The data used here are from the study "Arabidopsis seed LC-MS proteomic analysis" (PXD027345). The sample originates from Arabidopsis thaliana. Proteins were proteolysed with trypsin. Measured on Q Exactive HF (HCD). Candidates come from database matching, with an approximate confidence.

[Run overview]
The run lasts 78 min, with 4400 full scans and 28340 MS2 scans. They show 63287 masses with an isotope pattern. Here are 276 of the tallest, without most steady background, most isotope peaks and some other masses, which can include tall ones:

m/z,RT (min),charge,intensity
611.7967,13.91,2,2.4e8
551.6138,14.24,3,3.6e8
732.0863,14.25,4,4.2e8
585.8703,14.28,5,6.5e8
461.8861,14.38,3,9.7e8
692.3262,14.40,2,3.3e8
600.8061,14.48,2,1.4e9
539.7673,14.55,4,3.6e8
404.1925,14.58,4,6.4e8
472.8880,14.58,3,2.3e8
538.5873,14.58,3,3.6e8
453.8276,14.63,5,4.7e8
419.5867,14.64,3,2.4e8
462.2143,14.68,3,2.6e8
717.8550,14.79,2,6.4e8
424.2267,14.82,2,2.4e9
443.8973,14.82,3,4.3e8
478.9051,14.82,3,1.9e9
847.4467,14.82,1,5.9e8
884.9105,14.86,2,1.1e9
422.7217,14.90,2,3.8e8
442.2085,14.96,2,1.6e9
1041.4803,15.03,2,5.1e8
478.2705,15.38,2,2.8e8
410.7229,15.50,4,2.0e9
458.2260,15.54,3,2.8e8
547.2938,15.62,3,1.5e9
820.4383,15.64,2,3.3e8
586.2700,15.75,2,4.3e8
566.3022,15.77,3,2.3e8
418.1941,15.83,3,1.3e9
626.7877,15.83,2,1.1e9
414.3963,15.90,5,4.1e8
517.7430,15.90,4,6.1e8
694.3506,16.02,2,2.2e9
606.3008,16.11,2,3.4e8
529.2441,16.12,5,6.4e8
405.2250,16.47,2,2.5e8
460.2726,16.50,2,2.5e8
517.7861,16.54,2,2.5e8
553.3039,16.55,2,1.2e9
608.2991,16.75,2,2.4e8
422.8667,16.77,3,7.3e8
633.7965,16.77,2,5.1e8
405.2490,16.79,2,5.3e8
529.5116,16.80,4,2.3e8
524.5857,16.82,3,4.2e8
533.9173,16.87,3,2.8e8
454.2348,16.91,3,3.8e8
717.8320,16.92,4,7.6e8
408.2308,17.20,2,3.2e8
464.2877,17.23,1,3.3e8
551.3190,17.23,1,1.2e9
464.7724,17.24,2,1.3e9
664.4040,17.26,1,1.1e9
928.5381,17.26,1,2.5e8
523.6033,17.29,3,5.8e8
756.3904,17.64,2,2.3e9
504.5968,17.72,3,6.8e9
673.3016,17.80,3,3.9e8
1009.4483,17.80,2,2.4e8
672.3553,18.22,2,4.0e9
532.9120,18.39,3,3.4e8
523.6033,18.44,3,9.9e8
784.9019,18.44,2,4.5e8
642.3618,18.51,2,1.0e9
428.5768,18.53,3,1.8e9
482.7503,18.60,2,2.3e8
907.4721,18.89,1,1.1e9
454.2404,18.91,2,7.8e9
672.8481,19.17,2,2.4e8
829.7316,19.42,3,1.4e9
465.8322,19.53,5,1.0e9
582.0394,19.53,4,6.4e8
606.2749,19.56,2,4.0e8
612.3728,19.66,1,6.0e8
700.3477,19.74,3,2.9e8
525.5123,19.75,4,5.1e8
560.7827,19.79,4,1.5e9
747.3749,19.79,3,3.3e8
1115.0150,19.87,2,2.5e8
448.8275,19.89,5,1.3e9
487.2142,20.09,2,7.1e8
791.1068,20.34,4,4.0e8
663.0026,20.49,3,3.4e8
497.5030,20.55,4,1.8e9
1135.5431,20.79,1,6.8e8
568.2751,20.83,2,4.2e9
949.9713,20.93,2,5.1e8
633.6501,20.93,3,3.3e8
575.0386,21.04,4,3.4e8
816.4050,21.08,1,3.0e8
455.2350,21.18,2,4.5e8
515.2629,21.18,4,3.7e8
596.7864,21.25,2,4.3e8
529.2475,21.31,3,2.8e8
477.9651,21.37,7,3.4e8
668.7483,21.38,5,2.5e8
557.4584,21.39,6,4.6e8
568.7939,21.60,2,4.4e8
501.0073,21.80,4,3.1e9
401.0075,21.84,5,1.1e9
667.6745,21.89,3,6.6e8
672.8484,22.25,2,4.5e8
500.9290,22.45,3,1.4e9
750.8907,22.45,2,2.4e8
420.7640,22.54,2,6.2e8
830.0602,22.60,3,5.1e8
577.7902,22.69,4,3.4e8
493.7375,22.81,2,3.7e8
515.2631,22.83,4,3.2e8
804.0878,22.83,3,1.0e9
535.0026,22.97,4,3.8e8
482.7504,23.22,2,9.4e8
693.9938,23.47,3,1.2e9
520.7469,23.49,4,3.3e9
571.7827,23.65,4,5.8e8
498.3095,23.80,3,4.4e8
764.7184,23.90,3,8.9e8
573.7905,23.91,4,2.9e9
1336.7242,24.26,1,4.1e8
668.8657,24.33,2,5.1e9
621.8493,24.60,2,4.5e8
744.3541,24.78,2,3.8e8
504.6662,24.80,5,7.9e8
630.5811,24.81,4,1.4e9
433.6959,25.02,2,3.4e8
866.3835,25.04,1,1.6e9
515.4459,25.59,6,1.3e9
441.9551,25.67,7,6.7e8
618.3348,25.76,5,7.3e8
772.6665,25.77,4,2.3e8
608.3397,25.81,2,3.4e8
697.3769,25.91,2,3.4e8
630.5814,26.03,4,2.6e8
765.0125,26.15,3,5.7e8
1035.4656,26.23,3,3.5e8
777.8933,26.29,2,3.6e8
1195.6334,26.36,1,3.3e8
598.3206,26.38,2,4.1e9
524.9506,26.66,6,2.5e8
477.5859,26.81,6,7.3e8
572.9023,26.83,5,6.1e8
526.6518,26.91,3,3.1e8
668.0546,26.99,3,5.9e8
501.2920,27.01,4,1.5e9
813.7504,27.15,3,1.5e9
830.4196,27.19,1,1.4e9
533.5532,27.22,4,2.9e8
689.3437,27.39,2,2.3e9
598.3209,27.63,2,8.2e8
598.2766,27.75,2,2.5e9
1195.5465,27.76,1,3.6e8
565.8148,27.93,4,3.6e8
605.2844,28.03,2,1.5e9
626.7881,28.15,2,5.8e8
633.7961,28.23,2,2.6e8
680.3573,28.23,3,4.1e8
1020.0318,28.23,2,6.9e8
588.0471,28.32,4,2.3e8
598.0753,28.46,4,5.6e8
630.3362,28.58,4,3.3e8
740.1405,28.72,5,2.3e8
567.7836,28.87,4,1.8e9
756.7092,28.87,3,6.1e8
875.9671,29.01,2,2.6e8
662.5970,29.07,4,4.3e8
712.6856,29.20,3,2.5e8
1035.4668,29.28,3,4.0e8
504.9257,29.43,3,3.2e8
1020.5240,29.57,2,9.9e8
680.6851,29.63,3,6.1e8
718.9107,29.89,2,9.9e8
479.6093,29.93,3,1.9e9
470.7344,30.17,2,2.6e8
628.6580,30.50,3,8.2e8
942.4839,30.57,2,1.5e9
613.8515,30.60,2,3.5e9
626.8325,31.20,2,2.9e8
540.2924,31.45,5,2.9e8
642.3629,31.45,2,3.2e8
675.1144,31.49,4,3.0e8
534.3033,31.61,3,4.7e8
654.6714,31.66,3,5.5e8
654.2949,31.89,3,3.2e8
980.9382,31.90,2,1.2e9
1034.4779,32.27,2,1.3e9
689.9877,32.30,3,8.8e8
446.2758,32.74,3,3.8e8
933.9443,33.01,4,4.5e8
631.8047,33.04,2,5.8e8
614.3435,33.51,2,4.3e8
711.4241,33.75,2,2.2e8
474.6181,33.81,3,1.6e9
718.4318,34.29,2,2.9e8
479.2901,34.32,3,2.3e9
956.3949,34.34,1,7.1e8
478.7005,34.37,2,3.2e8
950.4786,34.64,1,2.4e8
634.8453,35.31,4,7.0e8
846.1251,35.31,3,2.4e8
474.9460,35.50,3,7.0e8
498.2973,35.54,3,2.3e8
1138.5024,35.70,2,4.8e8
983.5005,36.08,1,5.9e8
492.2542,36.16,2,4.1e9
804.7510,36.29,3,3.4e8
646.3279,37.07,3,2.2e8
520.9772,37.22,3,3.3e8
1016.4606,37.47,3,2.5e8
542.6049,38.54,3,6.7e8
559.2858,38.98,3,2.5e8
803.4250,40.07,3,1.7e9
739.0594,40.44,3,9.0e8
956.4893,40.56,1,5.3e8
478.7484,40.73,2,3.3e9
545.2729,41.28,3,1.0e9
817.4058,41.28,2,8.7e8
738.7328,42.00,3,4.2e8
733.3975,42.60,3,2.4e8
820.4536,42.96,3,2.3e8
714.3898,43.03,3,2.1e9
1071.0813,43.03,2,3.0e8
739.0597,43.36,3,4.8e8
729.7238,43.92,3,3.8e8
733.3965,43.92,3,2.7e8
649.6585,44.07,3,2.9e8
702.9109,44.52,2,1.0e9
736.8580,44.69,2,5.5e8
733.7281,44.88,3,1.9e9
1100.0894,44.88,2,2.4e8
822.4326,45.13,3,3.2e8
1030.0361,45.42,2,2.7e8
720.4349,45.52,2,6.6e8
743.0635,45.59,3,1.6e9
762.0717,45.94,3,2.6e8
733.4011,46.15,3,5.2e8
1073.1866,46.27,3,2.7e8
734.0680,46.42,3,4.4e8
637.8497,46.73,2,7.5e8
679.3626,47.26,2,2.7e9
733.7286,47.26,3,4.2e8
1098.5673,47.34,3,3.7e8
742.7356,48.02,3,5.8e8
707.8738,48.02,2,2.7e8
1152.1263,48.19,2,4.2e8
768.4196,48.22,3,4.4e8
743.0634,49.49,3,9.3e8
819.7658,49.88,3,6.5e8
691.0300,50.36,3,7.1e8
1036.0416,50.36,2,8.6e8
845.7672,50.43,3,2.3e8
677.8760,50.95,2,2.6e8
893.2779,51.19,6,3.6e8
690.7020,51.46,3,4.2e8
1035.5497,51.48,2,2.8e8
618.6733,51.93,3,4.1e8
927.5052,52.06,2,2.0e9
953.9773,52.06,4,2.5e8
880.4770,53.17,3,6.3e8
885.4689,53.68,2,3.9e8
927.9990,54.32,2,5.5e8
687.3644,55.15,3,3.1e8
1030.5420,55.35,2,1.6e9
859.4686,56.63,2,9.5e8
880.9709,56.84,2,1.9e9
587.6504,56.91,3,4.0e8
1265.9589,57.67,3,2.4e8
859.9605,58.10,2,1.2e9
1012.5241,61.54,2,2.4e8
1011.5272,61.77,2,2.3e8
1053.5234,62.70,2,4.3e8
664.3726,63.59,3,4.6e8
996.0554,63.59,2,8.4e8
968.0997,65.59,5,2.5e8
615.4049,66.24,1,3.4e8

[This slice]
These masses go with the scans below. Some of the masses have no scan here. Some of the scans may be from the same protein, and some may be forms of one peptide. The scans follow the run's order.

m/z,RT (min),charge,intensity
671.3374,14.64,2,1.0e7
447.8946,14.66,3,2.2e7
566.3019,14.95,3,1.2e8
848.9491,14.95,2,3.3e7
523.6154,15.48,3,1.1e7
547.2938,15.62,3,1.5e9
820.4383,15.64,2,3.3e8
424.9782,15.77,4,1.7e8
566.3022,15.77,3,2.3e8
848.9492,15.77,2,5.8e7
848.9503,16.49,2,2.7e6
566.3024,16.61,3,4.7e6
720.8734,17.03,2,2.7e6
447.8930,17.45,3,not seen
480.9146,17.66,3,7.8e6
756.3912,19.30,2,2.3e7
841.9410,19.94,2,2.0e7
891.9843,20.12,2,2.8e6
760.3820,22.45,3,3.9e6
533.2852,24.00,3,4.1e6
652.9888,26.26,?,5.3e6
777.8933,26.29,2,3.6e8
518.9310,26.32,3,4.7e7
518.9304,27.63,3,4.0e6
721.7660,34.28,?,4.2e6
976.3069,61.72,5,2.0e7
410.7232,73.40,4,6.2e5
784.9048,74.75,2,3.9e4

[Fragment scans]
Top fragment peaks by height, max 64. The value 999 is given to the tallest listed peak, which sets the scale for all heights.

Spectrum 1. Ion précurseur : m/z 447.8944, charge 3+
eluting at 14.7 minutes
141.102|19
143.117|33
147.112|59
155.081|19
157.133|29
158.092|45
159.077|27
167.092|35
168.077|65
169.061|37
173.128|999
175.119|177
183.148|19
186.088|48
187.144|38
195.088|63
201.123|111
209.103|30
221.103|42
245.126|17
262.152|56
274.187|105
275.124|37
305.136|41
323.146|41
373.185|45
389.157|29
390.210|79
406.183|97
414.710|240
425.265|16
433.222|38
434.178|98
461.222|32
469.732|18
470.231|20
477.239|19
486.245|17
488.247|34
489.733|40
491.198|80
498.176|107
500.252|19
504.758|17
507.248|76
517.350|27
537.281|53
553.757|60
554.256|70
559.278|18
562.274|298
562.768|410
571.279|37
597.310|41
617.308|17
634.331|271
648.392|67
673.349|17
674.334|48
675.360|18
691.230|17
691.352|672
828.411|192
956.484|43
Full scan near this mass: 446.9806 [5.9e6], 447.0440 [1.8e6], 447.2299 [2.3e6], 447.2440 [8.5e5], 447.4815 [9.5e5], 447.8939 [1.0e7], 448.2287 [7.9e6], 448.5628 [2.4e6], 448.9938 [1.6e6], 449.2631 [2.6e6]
Possible identities:
- SLQGQHGPFQSR (confidence 0.99)
From: 2S seed storage protein 3 (AT2S3, P15459) (or a close relative)
Assigned peaks:
int GP	155.081
y1-NH3	158.092
int HG-CO	167.092
a2	173.128
y1	175.119
int QG	186.088
int HG	195.088
b2	201.123
y2-NH3	245.126
y2	262.152
int GQH	323.146
y3-NH3	373.185
y3	390.210
y7(2+)	414.710
y8-H2O(2+)	469.732
y8-NH3(2+)	470.231
y9(2+)	507.248
y4	537.281
y10-H2O(2+)	562.274
y10-NH3(2+)	562.768
y10(2+)	571.279
y5-NH3	617.308
y5	634.331
y6-H2O	673.349
y6	691.352
y7	828.411

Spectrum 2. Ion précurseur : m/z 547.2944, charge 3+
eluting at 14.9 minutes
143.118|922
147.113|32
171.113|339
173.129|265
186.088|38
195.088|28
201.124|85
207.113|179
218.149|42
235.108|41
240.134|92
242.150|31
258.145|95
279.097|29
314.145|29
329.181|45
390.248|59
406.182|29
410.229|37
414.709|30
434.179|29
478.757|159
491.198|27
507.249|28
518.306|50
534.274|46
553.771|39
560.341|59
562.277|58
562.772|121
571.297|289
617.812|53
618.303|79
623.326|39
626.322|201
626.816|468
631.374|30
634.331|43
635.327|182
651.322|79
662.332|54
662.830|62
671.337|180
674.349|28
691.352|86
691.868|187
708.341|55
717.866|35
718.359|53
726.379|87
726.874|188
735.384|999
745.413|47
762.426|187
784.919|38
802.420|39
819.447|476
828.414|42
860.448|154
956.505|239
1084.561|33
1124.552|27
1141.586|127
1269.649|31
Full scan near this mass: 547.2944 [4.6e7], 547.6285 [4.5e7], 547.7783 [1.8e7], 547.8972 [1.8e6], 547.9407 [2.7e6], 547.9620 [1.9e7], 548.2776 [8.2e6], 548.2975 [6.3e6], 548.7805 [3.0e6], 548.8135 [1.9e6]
Possible identities:
- AVSLQGQHGPFQSRK (confidence 0.99)
From: 2S seed storage protein 3 (AT2S3, P15459) (or a close relative)
Assigned peaks:
a2	143.118
y1	147.113
b2	171.113
int SL-CO	173.129
int QG	186.088
int HG	195.088
int SL	201.124
b3-H2O	240.134
int LQ	242.150
b3	258.145
int QGQ	314.145
int SLQ	329.181
y3	390.248
y7(2+)	410.229
y8(2+)	478.757
y4	518.306
y9-NH3(2+)	534.274
y10(2+)	571.297
y11-H2O(2+)	626.322
y11-NH3(2+)	626.816
y11(2+)	635.327
y12(2+)	691.868
y13-H2O(2+)	726.379
y13-NH3(2+)	726.874
y13(2+)	735.384
y6	762.426
y14(2+)	784.919
y7-NH3	802.420
y7	819.447
y8	956.505
y9	1084.561
y10-NH3	1124.552
y10	1141.586
y11	1269.649

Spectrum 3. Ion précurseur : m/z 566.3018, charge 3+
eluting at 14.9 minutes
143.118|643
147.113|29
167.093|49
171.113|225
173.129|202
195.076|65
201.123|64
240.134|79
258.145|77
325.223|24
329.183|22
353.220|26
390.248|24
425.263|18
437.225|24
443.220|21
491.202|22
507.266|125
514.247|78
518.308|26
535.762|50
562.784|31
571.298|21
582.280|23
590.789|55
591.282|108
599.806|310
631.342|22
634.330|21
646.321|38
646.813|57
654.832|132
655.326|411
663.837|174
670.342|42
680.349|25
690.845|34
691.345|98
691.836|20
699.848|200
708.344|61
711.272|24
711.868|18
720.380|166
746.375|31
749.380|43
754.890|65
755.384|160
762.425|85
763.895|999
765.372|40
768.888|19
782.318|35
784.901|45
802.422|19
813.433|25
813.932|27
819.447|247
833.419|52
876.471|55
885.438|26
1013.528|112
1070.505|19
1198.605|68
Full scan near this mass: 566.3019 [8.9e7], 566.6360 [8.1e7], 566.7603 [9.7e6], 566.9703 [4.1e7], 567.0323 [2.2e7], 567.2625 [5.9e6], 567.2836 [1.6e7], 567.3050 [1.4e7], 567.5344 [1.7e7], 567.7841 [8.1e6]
Compared with scan 2, the neutral mass is about 57.02 Da heavier. Recurring here: that scan's b2, b3, y1, y3, y4, y6 and y7. Moved by the same mass, divided by the ion's charge: that scan's y8 to 1013.528, y8(2+) to 507.266, y10 to 1198.605, y10(2+) to 599.806, y11(2+) to 663.837.
Possible identities:
- AVSLQGQH(+57.02)GPFQSRK (confidence 0.75)
From: 2S seed storage protein 3 (AT2S3, P15459) (or a close relative), if the peptide is right
Assigned peaks:
a2	143.118
y1	147.113
b2	171.113
int SL-CO	173.129
int SL	201.123
b3-H2O	240.134
b3	258.145
int SLQ	329.183
b4-H2O	353.220
y3	390.248
y8(2+)	507.266
y4	518.308
y9-NH3(2+)	562.784
y9(2+)	571.298
y10(2+)	599.806
y11-H2O(2+)	654.832
y11-NH3(2+)	655.326
y11(2+)	663.837
y12-NH3(2+)	711.868
y12(2+)	720.380
y13-H2O(2+)	754.890
y13-NH3(2+)	755.384
y6	762.425
y13(2+)	763.895
y7-NH3	802.422
y14(2+)	813.433
y14(2+)+i	813.932
y7	819.447
y8	1013.528
y10	1198.605

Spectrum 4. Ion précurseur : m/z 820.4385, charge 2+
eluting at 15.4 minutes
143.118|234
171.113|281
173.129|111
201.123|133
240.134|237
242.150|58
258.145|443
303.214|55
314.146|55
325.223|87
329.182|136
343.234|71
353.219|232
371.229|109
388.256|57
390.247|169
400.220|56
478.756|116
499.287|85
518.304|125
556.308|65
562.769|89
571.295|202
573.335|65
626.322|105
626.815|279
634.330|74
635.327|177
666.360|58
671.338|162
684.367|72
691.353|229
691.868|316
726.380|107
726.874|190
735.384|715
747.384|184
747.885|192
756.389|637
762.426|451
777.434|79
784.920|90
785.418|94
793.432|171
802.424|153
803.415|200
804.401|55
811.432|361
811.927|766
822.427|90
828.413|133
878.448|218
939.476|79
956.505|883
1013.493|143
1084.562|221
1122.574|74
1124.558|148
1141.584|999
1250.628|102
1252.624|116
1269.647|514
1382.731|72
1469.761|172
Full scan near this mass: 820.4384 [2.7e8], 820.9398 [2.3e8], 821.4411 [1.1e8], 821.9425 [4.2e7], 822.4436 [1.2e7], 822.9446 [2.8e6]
The same neutral mass as scan 2, at another charge. Recurring here: scan 2's y9, y10, y10(2+), y11, y11(2+), y12(2+), y13(2+) and y14(2+).
Possible identities:
- AVSLQGQHGPFQSRK (confidence 0.99)
From: 2S seed storage protein 3 (AT2S3, P15459) (or a close relative)
Assigned peaks:
a2	143.118
b2	171.113
int SL-CO	173.129
int SL	201.123
b3-H2O	240.134
int LQ	242.150
b3	258.145
y2	303.214
int QGQ	314.146
int SLQ	329.182
a4	343.234
b4-H2O	353.219
b4	371.229
y3	390.247
y8(2+)	478.756
b5	499.287
y4	518.304
b6	556.308
y10(2+)	571.295
y11-H2O(2+)	626.322
y11-NH3(2+)	626.815
y11(2+)	635.327
b7-H2O	666.360
b7	684.367
y12(2+)	691.868
y13-H2O(2+)	726.380
y13-NH3(2+)	726.874
y13(2+)	735.384
b14(2+)	747.384
b14(2+)+i	747.885
y6	762.426
y14(2+)	784.920
y14(2+)+i	785.418
y7-NH3	802.424
b8-H2O	803.415
b8-NH3	804.401
prec-H2O(2+)	811.432
prec-NH3(2+)	811.927
b9	878.448
y8-NH3	939.476
y8	956.505
y9	1084.562
b11	1122.574
y10-NH3	1124.558
y10	1141.584
b12	1250.628
y11-NH3	1252.624
y11	1269.647
y12	1382.731
y13	1469.761

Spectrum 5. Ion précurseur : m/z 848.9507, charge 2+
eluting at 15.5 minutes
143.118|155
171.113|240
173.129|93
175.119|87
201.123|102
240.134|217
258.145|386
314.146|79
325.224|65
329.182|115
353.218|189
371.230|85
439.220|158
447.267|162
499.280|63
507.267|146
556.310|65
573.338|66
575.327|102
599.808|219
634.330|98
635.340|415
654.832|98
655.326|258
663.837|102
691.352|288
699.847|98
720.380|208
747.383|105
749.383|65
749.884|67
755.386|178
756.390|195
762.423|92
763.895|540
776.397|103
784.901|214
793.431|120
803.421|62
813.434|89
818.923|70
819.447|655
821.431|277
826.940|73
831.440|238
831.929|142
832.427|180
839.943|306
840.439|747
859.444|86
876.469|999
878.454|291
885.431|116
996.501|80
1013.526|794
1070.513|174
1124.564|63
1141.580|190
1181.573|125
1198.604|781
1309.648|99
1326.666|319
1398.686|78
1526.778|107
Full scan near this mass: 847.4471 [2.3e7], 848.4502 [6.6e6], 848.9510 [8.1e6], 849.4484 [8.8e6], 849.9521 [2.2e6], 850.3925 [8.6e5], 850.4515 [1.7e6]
Possible identities: no peptide assigned

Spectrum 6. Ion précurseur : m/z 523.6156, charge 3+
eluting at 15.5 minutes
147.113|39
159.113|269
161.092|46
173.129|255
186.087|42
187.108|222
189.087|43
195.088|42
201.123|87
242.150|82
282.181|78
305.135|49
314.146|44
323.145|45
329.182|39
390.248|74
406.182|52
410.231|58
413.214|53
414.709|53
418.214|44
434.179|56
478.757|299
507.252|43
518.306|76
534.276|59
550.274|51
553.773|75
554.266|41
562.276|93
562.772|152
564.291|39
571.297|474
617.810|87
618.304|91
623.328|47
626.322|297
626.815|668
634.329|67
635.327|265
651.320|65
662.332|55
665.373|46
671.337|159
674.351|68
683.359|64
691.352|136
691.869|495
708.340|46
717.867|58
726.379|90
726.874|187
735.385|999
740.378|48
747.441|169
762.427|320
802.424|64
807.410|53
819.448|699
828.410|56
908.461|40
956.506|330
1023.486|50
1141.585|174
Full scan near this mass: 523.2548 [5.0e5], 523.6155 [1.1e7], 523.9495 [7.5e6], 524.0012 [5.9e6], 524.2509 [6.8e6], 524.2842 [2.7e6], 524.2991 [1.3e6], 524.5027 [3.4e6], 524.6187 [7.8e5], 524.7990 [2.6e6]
Against scan 2, the neutral mass is about 71.04 Da lighter. Recurring here: that scan's y7(2+), y8, y8(2+), y10, y10(2+), y11(2+), y12(2+) and y13(2+). Shifted by that mass: scan 2's b3 to 187.108 (b2 here).
Possible identities:
- VSLQGQHGPFQSRK (confidence 0.99)
From: 2S seed storage protein 3 (AT2S3, P15459) (or a close relative)
Assigned peaks:
y1	147.113
a2	159.113
int SL-CO	173.129
int QG	186.087
b2	187.108
int HG	195.088
int SL	201.123
int LQ	242.150
b3-H2O	282.181
int QGQ	314.146
int GQH	323.145
int SLQ	329.182
y3	390.248
y7(2+)	410.231
y8(2+)	478.757
y4	518.306
y9-NH3(2+)	534.276
y10(2+)	571.297
y11-H2O(2+)	626.322
y11-NH3(2+)	626.815
y11(2+)	635.327
y5	665.373
y12-NH3(2+)	683.359
y12(2+)	691.869
y13-H2O(2+)	726.379
y13-NH3(2+)	726.874
y13(2+)	735.385
y6	762.427
y7-NH3	802.424
b8	807.410
y7	819.448
y8	956.506
y10	1141.585

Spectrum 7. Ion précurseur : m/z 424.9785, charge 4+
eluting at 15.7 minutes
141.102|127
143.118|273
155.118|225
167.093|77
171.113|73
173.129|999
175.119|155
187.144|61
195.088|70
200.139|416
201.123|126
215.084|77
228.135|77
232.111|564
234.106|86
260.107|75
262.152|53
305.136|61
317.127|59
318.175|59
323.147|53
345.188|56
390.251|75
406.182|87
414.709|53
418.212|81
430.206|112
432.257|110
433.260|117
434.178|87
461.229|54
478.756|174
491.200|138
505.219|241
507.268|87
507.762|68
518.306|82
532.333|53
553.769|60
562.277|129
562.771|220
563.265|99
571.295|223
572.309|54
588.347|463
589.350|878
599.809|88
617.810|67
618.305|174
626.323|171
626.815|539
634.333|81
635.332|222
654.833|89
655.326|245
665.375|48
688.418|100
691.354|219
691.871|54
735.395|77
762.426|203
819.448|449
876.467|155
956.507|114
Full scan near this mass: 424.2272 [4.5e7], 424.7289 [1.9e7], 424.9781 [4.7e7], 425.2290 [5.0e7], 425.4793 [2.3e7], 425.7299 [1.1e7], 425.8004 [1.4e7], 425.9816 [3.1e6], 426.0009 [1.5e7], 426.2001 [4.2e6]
Possible identities: not identified

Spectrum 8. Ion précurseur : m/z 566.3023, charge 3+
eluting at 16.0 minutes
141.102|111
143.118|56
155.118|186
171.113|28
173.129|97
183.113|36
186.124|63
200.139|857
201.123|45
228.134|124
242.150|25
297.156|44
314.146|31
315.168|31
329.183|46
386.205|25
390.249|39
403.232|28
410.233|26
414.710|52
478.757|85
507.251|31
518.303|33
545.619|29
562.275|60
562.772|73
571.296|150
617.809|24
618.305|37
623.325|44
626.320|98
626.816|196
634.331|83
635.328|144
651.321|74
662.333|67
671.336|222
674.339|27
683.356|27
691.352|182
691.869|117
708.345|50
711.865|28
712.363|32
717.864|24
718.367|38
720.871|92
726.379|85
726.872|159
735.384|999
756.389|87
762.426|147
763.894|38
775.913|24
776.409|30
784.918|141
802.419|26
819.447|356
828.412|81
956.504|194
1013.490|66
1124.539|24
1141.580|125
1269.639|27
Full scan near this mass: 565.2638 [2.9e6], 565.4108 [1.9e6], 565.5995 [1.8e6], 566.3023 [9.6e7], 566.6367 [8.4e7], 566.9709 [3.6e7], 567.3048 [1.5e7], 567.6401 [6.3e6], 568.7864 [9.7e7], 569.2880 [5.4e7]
Relative to scan 4, the neutral mass is about 57.02 Da heavier. Shared peaks include that scan's y8(2+), y10, y10(2+), y11, y11(2+), y12(2+), y13(2+) and y14(2+). Shifted by that mass: scan 4's b2 to 228.134, b3 to 315.168.
Possible identities:
- (+57.02)-AVSLQGQHGPFQSRK (confidence 0.80)
From: 2S seed storage protein 3 (AT2S3, P15459) (or a close relative), if the peptide is right
Assigned peaks:
int SL-CO	173.129
int SL-H2O	183.113
a2	200.139
int SL	201.123
b2	228.134
int LQ	242.150
b3-H2O	297.156
int QGQ	314.146
b3	315.168
int SLQ	329.183
int SLQG	386.205
y3	390.249
y7(2+)	410.233
y8(2+)	478.757
y4	518.303
y10(2+)	571.296
y11-H2O(2+)	626.320
y11-NH3(2+)	626.816
y11(2+)	635.328
y12-NH3(2+)	683.356
y12(2+)	691.869
y13-H2O(2+)	726.379
y13-NH3(2+)	726.872
y13(2+)	735.384
y6	762.426
y14-H2O(2+)	775.913
y14-NH3(2+)	776.409
y14(2+)	784.918
y7-NH3	802.419
y7	819.447
y8	956.504
y10	1141.580
y11	1269.639

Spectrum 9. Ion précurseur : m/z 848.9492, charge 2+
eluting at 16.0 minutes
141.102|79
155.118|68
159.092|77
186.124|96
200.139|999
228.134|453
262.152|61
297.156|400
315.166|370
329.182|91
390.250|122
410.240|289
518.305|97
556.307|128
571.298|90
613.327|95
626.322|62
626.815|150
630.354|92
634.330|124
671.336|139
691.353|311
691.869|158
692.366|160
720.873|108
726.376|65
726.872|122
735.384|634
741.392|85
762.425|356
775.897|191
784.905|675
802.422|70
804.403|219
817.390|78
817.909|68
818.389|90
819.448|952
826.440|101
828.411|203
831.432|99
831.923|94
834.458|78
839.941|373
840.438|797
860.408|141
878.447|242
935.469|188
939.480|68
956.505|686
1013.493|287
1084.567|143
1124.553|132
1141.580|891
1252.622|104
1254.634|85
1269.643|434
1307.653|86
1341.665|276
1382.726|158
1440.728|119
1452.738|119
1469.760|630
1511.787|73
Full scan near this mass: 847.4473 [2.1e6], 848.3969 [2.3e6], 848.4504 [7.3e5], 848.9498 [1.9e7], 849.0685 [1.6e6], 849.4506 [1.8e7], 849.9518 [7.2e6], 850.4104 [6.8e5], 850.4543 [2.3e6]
Relative to scan 4, the neutral mass is about 57.02 Da heavier. Recurring here: scan 4's y9, y10, y10(2+), y11, y12, y12(2+), y13 and y13(2+). Moved by the same mass: that scan's b2 to 228.134, b3 to 315.166, b5 to 556.307, b6 to 613.327, b7 to 741.392.
Possible identities:
- (+57.02)-AVSLQGQHGPFQSRK (confidence 0.70)
From: 2S seed storage protein 3 (AT2S3, P15459) (or a close relative), if the peptide is right
Assigned peaks:
a2	200.139
b2	228.134
b3-H2O	297.156
b3	315.166
int SLQ	329.182
y3	390.250
b4-H2O	410.240
y4	518.305
b5	556.307
y10(2+)	571.298
b6	613.327
y11-H2O(2+)	626.322
y11-NH3(2+)	626.815
y12(2+)	691.869
y12(2+)+i	692.366
y13-H2O(2+)	726.376
y13-NH3(2+)	726.872
y13(2+)	735.384
b7	741.392
y6	762.425
b14(2+)	775.897
y7-NH3	802.422
y7	819.448
prec-H2O(2+)	839.941
prec-NH3(2+)	840.438
b8	878.447
b9	935.469
y8-NH3	939.480
y8	956.505
y9	1084.567
y10-NH3	1124.553
y10	1141.580
y11-NH3	1252.622
y11	1269.643
b12	1307.653
y12	1382.726
y13-NH3	1452.738
y13	1469.760

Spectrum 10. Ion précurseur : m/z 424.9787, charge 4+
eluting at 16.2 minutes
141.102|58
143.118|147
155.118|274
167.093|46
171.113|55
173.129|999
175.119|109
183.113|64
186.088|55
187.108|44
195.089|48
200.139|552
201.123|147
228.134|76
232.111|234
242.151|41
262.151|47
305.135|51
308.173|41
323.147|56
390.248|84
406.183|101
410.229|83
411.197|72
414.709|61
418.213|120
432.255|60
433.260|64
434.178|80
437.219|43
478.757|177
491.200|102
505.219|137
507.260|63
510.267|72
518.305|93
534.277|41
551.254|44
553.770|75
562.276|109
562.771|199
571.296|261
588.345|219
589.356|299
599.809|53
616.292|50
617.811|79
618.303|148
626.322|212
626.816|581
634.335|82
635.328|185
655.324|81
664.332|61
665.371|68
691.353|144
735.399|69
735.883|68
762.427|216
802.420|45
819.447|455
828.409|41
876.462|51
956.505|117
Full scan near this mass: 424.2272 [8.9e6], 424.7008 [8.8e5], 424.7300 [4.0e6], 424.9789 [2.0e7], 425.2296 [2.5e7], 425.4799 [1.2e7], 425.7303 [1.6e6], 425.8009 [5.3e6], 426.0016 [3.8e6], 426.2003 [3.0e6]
Against scan 4, the neutral mass is about 57.02 Da heavier. The peaks in common include scan 4's y3, y4, y6, y8, y8(2+), y10(2+) and y11(2+). Shifted by that mass: scan 4's b2 to 228.134.
Possible identities:
- (+57.02)-AVSLQGQHGPFQSRK (confidence 0.60)
From: 2S seed storage protein 3 (AT2S3, P15459) (or a close relative), if the peptide is right
Assigned peaks:
a2	200.139
b2	228.134
int GQH	323.147
y3	390.248
y7(2+)	410.229
y8(2+)	478.757
y4	518.305
y9-NH3(2+)	534.277
y10(2+)	571.296
y11-H2O(2+)	626.322
y11-NH3(2+)	626.816
y11(2+)	635.328
y5	665.371
y6	762.427
y7-NH3	802.420
y7	819.447
y8	956.505

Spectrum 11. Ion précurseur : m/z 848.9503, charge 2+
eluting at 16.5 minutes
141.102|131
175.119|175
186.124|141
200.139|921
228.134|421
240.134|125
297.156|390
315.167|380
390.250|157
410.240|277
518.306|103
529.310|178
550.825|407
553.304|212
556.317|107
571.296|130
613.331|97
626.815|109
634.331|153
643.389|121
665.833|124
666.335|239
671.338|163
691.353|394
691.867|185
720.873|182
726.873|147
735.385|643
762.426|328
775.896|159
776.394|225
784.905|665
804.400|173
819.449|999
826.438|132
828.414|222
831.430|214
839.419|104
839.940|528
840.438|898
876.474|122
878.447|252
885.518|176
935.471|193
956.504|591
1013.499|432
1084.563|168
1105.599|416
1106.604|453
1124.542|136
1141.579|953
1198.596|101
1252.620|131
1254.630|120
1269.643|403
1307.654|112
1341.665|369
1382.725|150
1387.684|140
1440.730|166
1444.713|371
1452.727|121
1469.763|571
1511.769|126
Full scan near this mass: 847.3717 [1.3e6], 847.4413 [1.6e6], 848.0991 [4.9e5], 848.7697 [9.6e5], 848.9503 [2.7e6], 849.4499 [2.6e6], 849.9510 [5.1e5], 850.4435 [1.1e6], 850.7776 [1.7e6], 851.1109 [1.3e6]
Against scan 4, the neutral mass is about 57.02 Da heavier. Shared peaks include scan 4's y9, y10, y10(2+), y11, y12, y12(2+), y13 and y13(2+). Moved by the same mass: that scan's b2 to 228.134, b3 to 315.167, b6 to 613.331, b9 to 935.471, b12 to 1307.654.
Possible identities:
- (+57.02)-AVSLQGQHGPFQSRK (confidence 0.70)
From: 2S seed storage protein 3 (AT2S3, P15459) (or a close relative), if the peptide is right
Assigned peaks:
a2	200.139
b2	228.134
b3-H2O	297.156
b3	315.167
y3	390.250
b4-H2O	410.240
y4	518.306
y10(2+)	571.296
b6	613.331
y11-NH3(2+)	626.815
y12(2+)	691.867
y13-NH3(2+)	726.873
y13(2+)	735.385
y6	762.426
b14(2+)	775.896
b14(2+)+i	776.394
y7	819.449
prec-H2O(2+)	839.940
prec-NH3(2+)	840.438
b8	878.447
b9	935.471
y8	956.504
y9	1084.563
y10	1141.579
y11-NH3	1252.620
y11	1269.643
b12	1307.654
y12	1382.725
y13-NH3	1452.727
y13	1469.763

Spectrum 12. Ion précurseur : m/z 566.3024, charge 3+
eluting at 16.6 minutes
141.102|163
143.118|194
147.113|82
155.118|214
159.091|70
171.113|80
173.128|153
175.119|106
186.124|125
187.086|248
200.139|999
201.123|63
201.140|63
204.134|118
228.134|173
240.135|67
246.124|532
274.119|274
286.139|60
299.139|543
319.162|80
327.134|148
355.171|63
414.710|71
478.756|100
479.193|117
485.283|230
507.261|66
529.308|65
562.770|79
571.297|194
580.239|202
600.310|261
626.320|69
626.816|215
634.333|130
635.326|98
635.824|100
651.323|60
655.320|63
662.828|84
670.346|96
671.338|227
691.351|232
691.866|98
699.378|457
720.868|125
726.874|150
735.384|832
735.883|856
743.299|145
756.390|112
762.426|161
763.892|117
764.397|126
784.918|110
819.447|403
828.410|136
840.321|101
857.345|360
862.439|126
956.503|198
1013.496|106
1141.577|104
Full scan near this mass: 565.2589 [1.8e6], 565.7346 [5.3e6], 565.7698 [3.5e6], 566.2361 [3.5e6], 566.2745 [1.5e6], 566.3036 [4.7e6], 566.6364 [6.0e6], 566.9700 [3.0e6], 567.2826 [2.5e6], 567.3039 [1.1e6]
Against scan 4, the neutral mass is about 57.02 Da heavier. Shared peaks include that scan's y8, y8(2+), y10, y10(2+), y11(2+), y12(2+), y13(2+) and y14(2+). Moved by the same mass: that scan's b2 to 228.134.
Possible identities:
- (+57.02)-AVSLQGQHGPFQSRK (confidence 0.75)
From: 2S seed storage protein 3 (AT2S3, P15459) (or a close relative), if the peptide is right
Assigned peaks:
y1	147.113
a2	200.139
b2	228.134
y8(2+)	478.756
y10(2+)	571.297
y11-H2O(2+)	626.320
y11-NH3(2+)	626.816
y11(2+)	635.326
y11(2+)+i	635.824
y12(2+)	691.866
y13-NH3(2+)	726.874
y13(2+)	735.384
y13(2+)+i	735.883
y6	762.426
y14(2+)	784.918
y7	819.447
y8	956.503
y10	1141.577

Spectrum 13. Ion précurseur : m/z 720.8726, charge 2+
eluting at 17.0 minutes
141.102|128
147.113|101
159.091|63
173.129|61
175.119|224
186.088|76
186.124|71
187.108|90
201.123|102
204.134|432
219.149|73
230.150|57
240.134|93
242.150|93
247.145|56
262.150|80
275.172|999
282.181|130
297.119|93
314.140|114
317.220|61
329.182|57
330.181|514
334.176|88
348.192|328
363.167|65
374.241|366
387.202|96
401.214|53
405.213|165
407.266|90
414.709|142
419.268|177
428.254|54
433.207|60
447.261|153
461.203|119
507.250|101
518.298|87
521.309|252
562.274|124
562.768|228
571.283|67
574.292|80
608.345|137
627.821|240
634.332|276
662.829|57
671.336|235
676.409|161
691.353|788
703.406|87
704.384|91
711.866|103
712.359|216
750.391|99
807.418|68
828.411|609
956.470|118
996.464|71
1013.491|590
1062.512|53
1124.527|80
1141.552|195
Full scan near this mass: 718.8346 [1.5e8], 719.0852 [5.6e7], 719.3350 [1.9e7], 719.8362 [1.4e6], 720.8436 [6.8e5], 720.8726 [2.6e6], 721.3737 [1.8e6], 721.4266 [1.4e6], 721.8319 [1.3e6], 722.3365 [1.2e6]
Against scan 1, this peptide measures about 99.07 Da heavier. The peaks in common include scan 1's y1, y2, y5, y6, y7, y7(2+), y9(2+) and y10(2+).
Possible identities:
- VSLQGQHGPFQSR (confidence 0.99)
From: 2S seed storage protein 3 (AT2S3, P15459) (or a close relative)
Assigned peaks:
int SL-CO	173.129
y1	175.119
int QG	186.088
b2	187.108
int SL	201.123
int LQ	242.150
y2	262.150
b3-H2O	282.181
int SLQ	329.182
int FQS	363.167
y7(2+)	414.709
b4	428.254
y9(2+)	507.250
y10-H2O(2+)	562.274
y10-NH3(2+)	562.768
y10(2+)	571.283
y11(2+)	627.821
y5	634.332
y12-NH3(2+)	662.829
y12(2+)	671.336
y6	691.353
prec-H2O(2+)	711.866
prec-NH3(2+)	712.359
b7	750.391
b8	807.418
y7	828.411
y8	956.470
y9-NH3	996.464
y9	1013.491
y10-NH3	1124.527
y10	1141.552

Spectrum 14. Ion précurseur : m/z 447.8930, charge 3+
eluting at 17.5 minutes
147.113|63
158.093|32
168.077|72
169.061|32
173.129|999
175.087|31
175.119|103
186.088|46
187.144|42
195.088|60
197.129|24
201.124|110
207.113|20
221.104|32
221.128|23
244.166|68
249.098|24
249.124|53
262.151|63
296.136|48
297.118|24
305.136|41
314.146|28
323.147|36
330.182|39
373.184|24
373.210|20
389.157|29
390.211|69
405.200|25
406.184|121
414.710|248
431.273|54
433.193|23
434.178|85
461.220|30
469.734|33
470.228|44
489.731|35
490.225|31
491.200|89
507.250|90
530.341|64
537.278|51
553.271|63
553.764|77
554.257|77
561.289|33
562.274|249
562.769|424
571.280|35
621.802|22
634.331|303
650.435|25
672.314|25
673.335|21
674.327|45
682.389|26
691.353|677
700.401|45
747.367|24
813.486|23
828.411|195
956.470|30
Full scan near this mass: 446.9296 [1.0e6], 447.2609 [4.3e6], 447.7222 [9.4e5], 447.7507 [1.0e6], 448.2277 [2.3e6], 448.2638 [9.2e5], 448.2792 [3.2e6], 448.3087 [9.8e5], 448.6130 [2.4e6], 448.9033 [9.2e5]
Same precursor as scan 1, but 3 min later. Recurring here: scan 1's y3, y4, y5, y6, y7, y7(2+), y9(2+) and y10(2+).
Possible identities:
- SLQGQHGPFQSR (confidence 0.99)
From: 2S seed storage protein 3 (AT2S3, P15459) (or a close relative)
Assigned peaks:
y1-NH3	158.093
a2	173.129
y1	175.119
int QG	186.088
int HG	195.088
b2	201.124
y2	262.151
int QGQ	314.146
int GQH	323.147
y3-NH3	373.184
y3	390.211
y7(2+)	414.710
y8-H2O(2+)	469.734
y8-NH3(2+)	470.228
y9(2+)	507.250
y4	537.278
y10-H2O(2+)	562.274
y10-NH3(2+)	562.769
y10(2+)	571.280
y5	634.331
y6-NH3	674.327
y6	691.353
y7	828.411
y8	956.470

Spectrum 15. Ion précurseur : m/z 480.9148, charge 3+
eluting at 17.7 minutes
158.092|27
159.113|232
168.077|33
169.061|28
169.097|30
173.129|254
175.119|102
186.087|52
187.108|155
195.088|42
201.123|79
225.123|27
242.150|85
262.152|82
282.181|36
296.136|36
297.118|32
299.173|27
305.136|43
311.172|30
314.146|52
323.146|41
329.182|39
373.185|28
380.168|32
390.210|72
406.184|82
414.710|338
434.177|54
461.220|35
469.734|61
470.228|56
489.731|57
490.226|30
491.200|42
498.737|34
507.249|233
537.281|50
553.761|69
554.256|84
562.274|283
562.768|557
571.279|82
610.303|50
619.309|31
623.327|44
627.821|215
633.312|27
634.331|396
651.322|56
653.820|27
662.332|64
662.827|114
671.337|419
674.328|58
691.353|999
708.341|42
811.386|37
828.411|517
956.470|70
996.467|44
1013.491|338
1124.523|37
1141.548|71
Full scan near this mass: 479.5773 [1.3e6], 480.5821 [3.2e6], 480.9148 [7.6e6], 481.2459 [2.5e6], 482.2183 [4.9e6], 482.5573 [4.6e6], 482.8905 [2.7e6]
The same neutral mass as scan 13, in a different charge state. Recurring here: that scan's y7(2+), y8, y9, y9(2+), y10, y10(2+), y11(2+) and y12(2+).
Possible identities:
- VSLQGQHGPFQSR (confidence 0.99)
From: 2S seed storage protein 3 (AT2S3, P15459) (or a close relative)
Assigned peaks:
y1-NH3	158.092
a2	159.113
b2-H2O	169.097
int SL-CO	173.129
y1	175.119
int QG	186.087
b2	187.108
int HG	195.088
int SL	201.123
int LQ	242.150
y2	262.152
b3-H2O	282.181
int LQG	299.173
int SLQ-H2O	311.172
int QGQ	314.146
int GQH	323.146
int SLQ	329.182
y3-NH3	373.185
int GQHG	380.168
y3	390.210
y7(2+)	414.710
y8-H2O(2+)	469.734
y8-NH3(2+)	470.228
y9-NH3(2+)	498.737
y9(2+)	507.249
y4	537.281
y10-H2O(2+)	562.274
y10-NH3(2+)	562.768
y10(2+)	571.279
y11-NH3(2+)	619.309
y11(2+)	627.821
y5	634.331
y12-H2O(2+)	662.332
y12-NH3(2+)	662.827
y12(2+)	671.337
y6-NH3	674.328
y6	691.353
y7-NH3	811.386
y7	828.411
y8	956.470
y9-NH3	996.467
y9	1013.491
y10-NH3	1124.523
y10	1141.548

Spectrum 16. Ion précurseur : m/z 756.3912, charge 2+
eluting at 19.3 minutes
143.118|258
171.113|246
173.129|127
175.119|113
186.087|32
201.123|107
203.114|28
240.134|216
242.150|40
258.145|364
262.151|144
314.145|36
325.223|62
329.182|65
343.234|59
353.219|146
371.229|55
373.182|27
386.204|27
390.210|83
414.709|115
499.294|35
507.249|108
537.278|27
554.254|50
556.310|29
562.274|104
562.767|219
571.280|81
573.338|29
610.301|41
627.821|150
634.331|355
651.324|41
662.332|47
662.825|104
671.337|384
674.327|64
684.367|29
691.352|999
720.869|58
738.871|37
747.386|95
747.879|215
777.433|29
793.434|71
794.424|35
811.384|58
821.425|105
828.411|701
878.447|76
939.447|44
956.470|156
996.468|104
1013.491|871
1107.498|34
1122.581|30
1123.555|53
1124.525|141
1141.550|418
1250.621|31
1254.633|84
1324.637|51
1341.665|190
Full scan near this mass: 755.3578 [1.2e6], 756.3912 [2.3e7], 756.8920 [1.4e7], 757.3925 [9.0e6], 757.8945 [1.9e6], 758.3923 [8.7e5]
Against scan 13, this peptide measures about 71.04 Da heavier. The peaks in common include that scan's y7(2+), y8, y9, y9(2+), y10, y10(2+), y11(2+) and y12(2+). Moved by the same mass: that scan's b2 to 258.145 (b3 here), b7 to 821.425 (b8 here), b8 to 878.447 (b9 here).
Possible identities:
- AVSLQGQHGPFQSR (confidence 0.99)
From: 2S seed storage protein 3 (AT2S3, P15459) (or a close relative)
Assigned peaks:
a2	143.118
b2	171.113
int SL-CO	173.129
y1	175.119
int QG	186.087
int SL	201.123
b3-H2O	240.134
int LQ	242.150
b3	258.145
y2	262.151
int QGQ	314.145
int SLQ	329.182
a4	343.234
b4-H2O	353.219
b4	371.229
y3-NH3	373.182
int SLQG	386.204
y3	390.210
y7(2+)	414.709
y9(2+)	507.249
y4	537.278
b6	556.310
y10-H2O(2+)	562.274
y10-NH3(2+)	562.767
y10(2+)	571.280
y11(2+)	627.821
y5	634.331
y12-H2O(2+)	662.332
y12-NH3(2+)	662.825
y12(2+)	671.337
y6-NH3	674.327
b7	684.367
y6	691.352
y13(2+)	720.869
prec-H2O(2+)	747.386
prec-NH3(2+)	747.879
a8	793.434
y7-NH3	811.384
b8	821.425
y7	828.411
b9	878.447
y8-NH3	939.447
y8	956.470
y9-NH3	996.468
y9	1013.491
y10-NH3	1124.525
y10	1141.550
b12	1250.621
y11	1254.633
y12-NH3	1324.637
y12	1341.665

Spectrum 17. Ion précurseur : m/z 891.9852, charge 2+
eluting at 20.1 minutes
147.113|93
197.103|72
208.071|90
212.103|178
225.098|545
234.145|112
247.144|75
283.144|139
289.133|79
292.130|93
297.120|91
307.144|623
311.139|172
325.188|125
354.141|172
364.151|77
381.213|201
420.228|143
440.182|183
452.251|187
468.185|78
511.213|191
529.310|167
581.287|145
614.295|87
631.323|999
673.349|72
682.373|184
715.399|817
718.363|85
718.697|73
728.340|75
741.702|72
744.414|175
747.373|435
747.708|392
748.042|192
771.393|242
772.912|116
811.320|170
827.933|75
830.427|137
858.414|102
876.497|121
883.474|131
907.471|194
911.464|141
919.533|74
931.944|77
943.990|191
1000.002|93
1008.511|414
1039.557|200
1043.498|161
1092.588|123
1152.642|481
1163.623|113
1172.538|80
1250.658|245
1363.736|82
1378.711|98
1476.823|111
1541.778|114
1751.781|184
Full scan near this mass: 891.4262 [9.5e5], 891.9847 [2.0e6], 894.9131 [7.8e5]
Possible identities:
- KIYQSAK(+57.02)YLPNIC(+57.02)K (confidence 0.90)
From: 2S seed storage protein 3 (AT2S3, P15459)
Assigned peaks:
y1	147.113
y2-H2O	289.133
y2	307.144
int LPN	325.188
y3	420.228
y5-NH3	614.295
y5	631.323
b11(2+)	682.373
y6	744.414
y12(2+)	771.393
y13(2+)	827.933
b7	876.497
prec-NH3(2+)	883.474
y7	907.471
b8	1039.557
y8	1092.588
b9	1152.642
y9	1163.623
y10	1250.658
b11	1363.736
y11	1378.711
b12	1476.823
y12	1541.778

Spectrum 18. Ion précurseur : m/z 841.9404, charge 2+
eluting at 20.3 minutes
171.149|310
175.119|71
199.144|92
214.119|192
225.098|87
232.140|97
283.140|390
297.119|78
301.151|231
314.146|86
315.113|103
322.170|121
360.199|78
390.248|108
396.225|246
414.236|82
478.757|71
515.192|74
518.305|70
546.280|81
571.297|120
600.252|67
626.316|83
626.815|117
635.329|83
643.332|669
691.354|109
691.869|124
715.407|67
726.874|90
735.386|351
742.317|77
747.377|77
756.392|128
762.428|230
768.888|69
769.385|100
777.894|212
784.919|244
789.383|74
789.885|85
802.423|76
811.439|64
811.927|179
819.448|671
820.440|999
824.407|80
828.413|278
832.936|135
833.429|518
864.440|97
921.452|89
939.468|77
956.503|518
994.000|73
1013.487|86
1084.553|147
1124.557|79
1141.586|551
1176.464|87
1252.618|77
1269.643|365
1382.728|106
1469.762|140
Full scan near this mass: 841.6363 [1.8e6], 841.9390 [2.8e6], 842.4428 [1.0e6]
Relative to scan 4, this peptide measures about 43.00 Da heavier. The peaks in common include scan 4's y10(2+), y11, y11(2+), y12, y12(2+), y13, y13(2+) and y14(2+). Moved by the same mass, divided by the ion's charge: that scan's b2 to 214.119, b3 to 301.151, b4 to 414.236, b9 to 921.452, b14(2+) to 768.888.
Possible identities:
- (+43.01)-AVSLQGQHGPFQSRK (confidence 0.80)
From: 2S seed storage protein 3 (AT2S3, P15459) (or a close relative), if the peptide is right
Assigned peaks:
b2	214.119
b3-H2O	283.140
b3	301.151
int QGQ	314.146
y3	390.248
b4-H2O	396.225
b4	414.236
y8(2+)	478.757
y4	518.305
y10(2+)	571.297
y11-H2O(2+)	626.316
y11-NH3(2+)	626.815
y11(2+)	635.329
y12(2+)	691.869
y13-NH3(2+)	726.874
y13(2+)	735.386
y6	762.428
b14(2+)	768.888
b14(2+)+i	769.385
y14(2+)	784.919
y7-NH3	802.423
y7	819.448
prec-H2O(2+)	832.936
prec-NH3(2+)	833.429
b8	864.440
b9	921.452
y8	956.503
y10-NH3	1124.557
y10	1141.586
y11-NH3	1252.618
y11	1269.643
y12	1382.728
y13	1469.762

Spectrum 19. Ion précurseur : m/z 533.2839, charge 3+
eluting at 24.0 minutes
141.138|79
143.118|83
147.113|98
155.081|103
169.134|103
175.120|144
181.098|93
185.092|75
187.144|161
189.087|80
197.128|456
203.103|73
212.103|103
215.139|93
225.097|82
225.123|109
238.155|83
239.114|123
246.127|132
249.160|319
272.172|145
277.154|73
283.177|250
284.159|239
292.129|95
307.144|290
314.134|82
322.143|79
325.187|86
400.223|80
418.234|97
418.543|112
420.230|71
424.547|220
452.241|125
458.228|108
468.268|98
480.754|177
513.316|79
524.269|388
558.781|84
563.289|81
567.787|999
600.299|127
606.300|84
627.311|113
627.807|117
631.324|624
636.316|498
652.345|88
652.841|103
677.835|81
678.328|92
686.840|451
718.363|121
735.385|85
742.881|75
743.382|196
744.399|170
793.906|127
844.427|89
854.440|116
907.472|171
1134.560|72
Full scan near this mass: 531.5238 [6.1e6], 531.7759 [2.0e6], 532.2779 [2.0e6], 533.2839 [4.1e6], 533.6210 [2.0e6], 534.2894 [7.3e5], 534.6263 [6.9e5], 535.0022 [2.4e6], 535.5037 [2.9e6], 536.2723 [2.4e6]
Relative to scan 17, this peptide measures about 185.13 Da lighter. The peaks in common include that scan's y1, y2, y3, y5 and y7. Shifted by that mass: that scan's b8 to 854.440 (b7 here).
Possible identities:
- IYQSAKYLPNIC(+57.02)K (confidence 0.99)
From: 2S seed storage protein 3 (AT2S3, P15459)
Assigned peaks:
y1	147.113
a2	249.160
b2	277.154
y2	307.144
int LPN	325.187
y3	420.230
y5	631.324
y11-H2O(2+)	652.345
y11-NH3(2+)	652.841
y12(2+)	742.881
b7	854.440
y7	907.472

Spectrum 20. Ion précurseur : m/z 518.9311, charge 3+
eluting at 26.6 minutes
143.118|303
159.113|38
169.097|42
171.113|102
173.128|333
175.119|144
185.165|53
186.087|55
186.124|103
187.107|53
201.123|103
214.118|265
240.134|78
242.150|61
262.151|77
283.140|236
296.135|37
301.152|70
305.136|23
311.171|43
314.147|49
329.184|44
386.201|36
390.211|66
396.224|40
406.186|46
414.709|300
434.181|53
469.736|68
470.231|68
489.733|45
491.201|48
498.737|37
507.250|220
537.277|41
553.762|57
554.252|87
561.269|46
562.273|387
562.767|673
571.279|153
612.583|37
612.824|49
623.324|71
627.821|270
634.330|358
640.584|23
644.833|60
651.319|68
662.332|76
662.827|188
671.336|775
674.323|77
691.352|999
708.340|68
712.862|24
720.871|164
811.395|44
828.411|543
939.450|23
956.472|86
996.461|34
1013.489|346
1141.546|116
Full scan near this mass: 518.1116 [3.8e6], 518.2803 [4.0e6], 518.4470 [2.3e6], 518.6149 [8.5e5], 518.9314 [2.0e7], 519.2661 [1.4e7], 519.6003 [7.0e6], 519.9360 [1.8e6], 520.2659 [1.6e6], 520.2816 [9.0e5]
Compared with scan 16, this peptide measures about 43.00 Da heavier. The peaks in common include that scan's y8, y9, y9(2+), y10, y10(2+), y11(2+), y12(2+) and y13(2+). Moved by the same mass: scan 16's b2 to 214.118, b3 to 301.152.
Possible identities:
- (+43.01)-AVSLQGQHGPFQSR (confidence 0.85)
From: 2S seed storage protein 3 (AT2S3, P15459) (or a close relative)
Assigned peaks:
int VS-CO	159.113
int VS-H2O	169.097
int SL-CO	173.128
y1	175.119
int QG	186.087
a2	186.124
int VS	187.107
int SL	201.123
b2	214.118
int LQ	242.150
y2	262.151
b3-H2O	283.140
b3	301.152
int SLQ-H2O	311.171
int QGQ	314.147
int SLQ	329.184
int SLQG	386.201
y3	390.211
b4-H2O	396.224
y7(2+)	414.709
y8-H2O(2+)	469.736
y9-NH3(2+)	498.737
y9(2+)	507.250
y4	537.277
y10-H2O(2+)	562.273
y10-NH3(2+)	562.767
y10(2+)	571.279
y11(2+)	627.821
y5	634.330
y12-H2O(2+)	662.332
y12-NH3(2+)	662.827
y12(2+)	671.336
y6-NH3	674.323
y6	691.352
y13(2+)	720.871
y7	828.411
y8-NH3	939.450
y8	956.472
y9-NH3	996.461
y9	1013.489
y10	1141.546

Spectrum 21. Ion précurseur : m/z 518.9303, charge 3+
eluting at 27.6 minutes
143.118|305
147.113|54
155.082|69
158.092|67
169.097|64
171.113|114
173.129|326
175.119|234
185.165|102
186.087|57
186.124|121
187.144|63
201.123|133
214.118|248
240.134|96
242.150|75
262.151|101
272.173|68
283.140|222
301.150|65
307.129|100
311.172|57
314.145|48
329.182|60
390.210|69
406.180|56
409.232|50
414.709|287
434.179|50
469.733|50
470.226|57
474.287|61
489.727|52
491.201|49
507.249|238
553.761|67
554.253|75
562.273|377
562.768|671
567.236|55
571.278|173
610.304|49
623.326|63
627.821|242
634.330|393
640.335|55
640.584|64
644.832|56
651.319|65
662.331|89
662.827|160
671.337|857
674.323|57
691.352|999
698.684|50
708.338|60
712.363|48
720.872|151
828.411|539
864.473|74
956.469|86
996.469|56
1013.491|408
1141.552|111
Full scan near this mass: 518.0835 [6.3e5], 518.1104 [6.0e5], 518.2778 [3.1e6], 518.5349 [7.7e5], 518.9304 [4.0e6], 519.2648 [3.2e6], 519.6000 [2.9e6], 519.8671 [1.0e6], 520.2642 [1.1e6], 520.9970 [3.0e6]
The same precursor as scan 20. The peaks in common include scan 20's y8, y9, y9(2+), y10, y10(2+), y11(2+), y12(2+) and y13(2+).
Possible identities:
- (+43.01)-AVSLQGQHGPFQSR (confidence 0.80)
From: 2S seed storage protein 3 (AT2S3, P15459) (or a close relative), if the peptide is right
Assigned peaks:
int GP	155.082
y1-NH3	158.092
int SL-CO	173.129
y1	175.119
int QG	186.087
a2	186.124
int SL	201.123
b2	214.118
int LQ	242.150
y2	262.151
b3-H2O	283.140
b3	301.150
int SLQ-H2O	311.172
int QGQ	314.145
int SLQ	329.182
y3	390.210
y7(2+)	414.709
y8-H2O(2+)	469.733
y8-NH3(2+)	470.226
y9(2+)	507.249
y10-H2O(2+)	562.273
y10-NH3(2+)	562.768
y10(2+)	571.278
y11(2+)	627.821
y5	634.330
y12-H2O(2+)	662.331
y12-NH3(2+)	662.827
y12(2+)	671.337
y6-NH3	674.323
y6	691.352
y13-NH3(2+)	712.363
y13(2+)	720.872
y7	828.411
y8	956.469
y9-NH3	996.469
y9	1013.491
y10	1141.552

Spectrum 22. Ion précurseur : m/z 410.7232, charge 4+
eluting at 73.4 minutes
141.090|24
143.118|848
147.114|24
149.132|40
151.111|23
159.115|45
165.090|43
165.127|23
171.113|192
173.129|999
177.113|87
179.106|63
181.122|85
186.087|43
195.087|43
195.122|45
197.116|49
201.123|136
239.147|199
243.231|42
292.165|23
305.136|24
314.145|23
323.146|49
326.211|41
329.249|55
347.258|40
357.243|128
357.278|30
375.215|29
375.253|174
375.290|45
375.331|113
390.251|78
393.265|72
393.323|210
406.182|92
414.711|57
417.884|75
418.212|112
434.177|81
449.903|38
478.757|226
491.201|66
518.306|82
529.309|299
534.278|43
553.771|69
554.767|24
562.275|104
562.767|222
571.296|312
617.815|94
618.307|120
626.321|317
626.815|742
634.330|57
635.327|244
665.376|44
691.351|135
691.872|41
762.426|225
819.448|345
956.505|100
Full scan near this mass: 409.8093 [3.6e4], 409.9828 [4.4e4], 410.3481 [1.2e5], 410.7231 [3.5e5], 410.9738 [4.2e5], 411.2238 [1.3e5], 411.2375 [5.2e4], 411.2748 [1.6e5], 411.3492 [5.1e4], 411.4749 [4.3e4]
Same neutral mass as scan 4, in a different charge state, but 58 min later. Recurring here: that scan's y3, y4, y6, y8, y8(2+), y10(2+), y11(2+) and y12(2+).
Possible identities:
- AVSLQGQHGPFQSRK (confidence 0.99)
From: 2S seed storage protein 3 (AT2S3, P15459) (or a close relative)
Assigned peaks:
a2	143.118
y1	147.114
b2	171.113
int SL-CO	173.129
int QG	186.087
int HG	195.087
int SL	201.123
int QGQ	314.145
int GQH	323.146
y3	390.251
y8(2+)	478.757
y4	518.306
y9-NH3(2+)	534.278
y10(2+)	571.296
y11-H2O(2+)	626.321
y11-NH3(2+)	626.815
y11(2+)	635.327
y5	665.376
y12(2+)	691.872
y6	762.426
y7	819.448
y8	956.505

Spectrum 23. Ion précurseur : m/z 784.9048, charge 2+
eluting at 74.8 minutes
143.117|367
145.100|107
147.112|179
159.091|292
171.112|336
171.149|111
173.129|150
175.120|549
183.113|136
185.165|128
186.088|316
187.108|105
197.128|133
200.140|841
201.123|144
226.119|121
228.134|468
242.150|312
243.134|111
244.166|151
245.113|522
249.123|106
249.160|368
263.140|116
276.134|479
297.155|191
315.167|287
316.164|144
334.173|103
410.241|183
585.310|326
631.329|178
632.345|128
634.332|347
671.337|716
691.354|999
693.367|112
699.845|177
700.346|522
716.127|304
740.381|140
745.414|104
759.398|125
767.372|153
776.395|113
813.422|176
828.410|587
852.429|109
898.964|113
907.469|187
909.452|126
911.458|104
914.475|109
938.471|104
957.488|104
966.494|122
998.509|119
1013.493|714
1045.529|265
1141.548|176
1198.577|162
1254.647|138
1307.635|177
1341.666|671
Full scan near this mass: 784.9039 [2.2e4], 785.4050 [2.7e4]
Compared with scan 16, the neutral mass is about 57.03 Da heavier. The peaks in common include that scan's y5, y6, y7, y9, y10, y11, y12 and y12(2+). Moved by the same mass: that scan's b2 to 228.134, b3 to 315.167, b12 to 1307.635.
Possible identities:
- (+57.02)-AVSLQGQHGPFQSR (confidence 0.55)
From: 2S seed storage protein 3 (AT2S3, P15459) (or a close relative), if the peptide is right
Assigned peaks:
int SL-CO	173.129
y1	175.120
int SL-H2O	183.113
int QG	186.088
int VS	187.108
a2	200.140
int SL	201.123
b2	228.134
int LQ	242.150
int FQ	276.134
b3-H2O	297.155
b3	315.167
b4-H2O	410.241
y5	634.332
y12(2+)	671.337
y6	691.354
prec-NH3(2+)	776.395
y7	828.410
y8-H2O	938.471
y9	1013.493
y10	1141.548
y11	1254.647
b12	1307.635
y12	1341.666

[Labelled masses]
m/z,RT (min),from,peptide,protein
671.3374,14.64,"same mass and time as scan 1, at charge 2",SLQGQHGPFQSR,AT2S3 (or a close relative)
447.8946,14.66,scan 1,SLQGQHGPFQSR,AT2S3 (or a close relative)
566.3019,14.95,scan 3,AVSLQGQH(+57.02)GPFQSRK (uncertain),"AT2S3 (or a close relative), if the peptide is right"
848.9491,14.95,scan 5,unknown,-
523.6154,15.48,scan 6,VSLQGQHGPFQSRK,AT2S3 (or a close relative)
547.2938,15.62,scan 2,AVSLQGQHGPFQSRK,AT2S3 (or a close relative)
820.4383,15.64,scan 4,AVSLQGQHGPFQSRK,AT2S3 (or a close relative)
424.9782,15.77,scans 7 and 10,(+57.02)-AVSLQGQHGPFQSRK (uncertain),"AT2S3 (or a close relative), if the peptide is right"
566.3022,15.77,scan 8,(+57.02)-AVSLQGQHGPFQSRK (uncertain),"AT2S3 (or a close relative), if the peptide is right"
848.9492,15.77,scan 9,(+57.02)-AVSLQGQHGPFQSRK (uncertain),"AT2S3 (or a close relative), if the peptide is right"
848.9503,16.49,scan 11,(+57.02)-AVSLQGQHGPFQSRK (uncertain),"AT2S3 (or a close relative), if the peptide is right"
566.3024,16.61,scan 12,(+57.02)-AVSLQGQHGPFQSRK (uncertain),"AT2S3 (or a close relative), if the peptide is right"
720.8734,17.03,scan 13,VSLQGQHGPFQSR,AT2S3 (or a close relative)
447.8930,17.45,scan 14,SLQGQHGPFQSR,AT2S3 (or a close relative)
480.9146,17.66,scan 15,VSLQGQHGPFQSR,AT2S3 (or a close relative)
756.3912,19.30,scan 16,AVSLQGQHGPFQSR,AT2S3 (or a close relative)
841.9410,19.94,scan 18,(+43.01)-AVSLQGQHGPFQSRK (uncertain),"AT2S3 (or a close relative), if the peptide is right"
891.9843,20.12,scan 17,KIYQSAK(+57.02)YLPNIC(+57.02)K,AT2S3
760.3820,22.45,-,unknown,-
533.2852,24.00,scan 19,IYQSAKYLPNIC(+57.02)K,AT2S3
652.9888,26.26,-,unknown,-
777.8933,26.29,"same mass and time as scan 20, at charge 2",(+43.01)-AVSLQGQHGPFQSR,AT2S3 (or a close relative)
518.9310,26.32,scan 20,(+43.01)-AVSLQGQHGPFQSR,AT2S3 (or a close relative)
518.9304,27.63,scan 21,(+43.01)-AVSLQGQHGPFQSR (uncertain),"AT2S3 (or a close relative), if the peptide is right"
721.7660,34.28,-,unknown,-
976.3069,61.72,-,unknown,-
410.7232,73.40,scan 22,AVSLQGQHGPFQSRK,AT2S3 (or a close relative)
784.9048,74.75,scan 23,(+57.02)-AVSLQGQHGPFQSR (uncertain),"AT2S3 (or a close relative), if the peptide is right"

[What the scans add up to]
- Scans 1, 2, 4, 6, 13, 14, 15, 16, 17, 19, 20 and 22: 7 peptides of 2S seed storage protein 3 (AT2S3, P15459). These scans cover residues 117-144 of its 164 residues. 5 of the peptides could also come from a close relative. Scans 3, 8, 9, 10, 11, 12, 18, 21 and 23 may belong here too.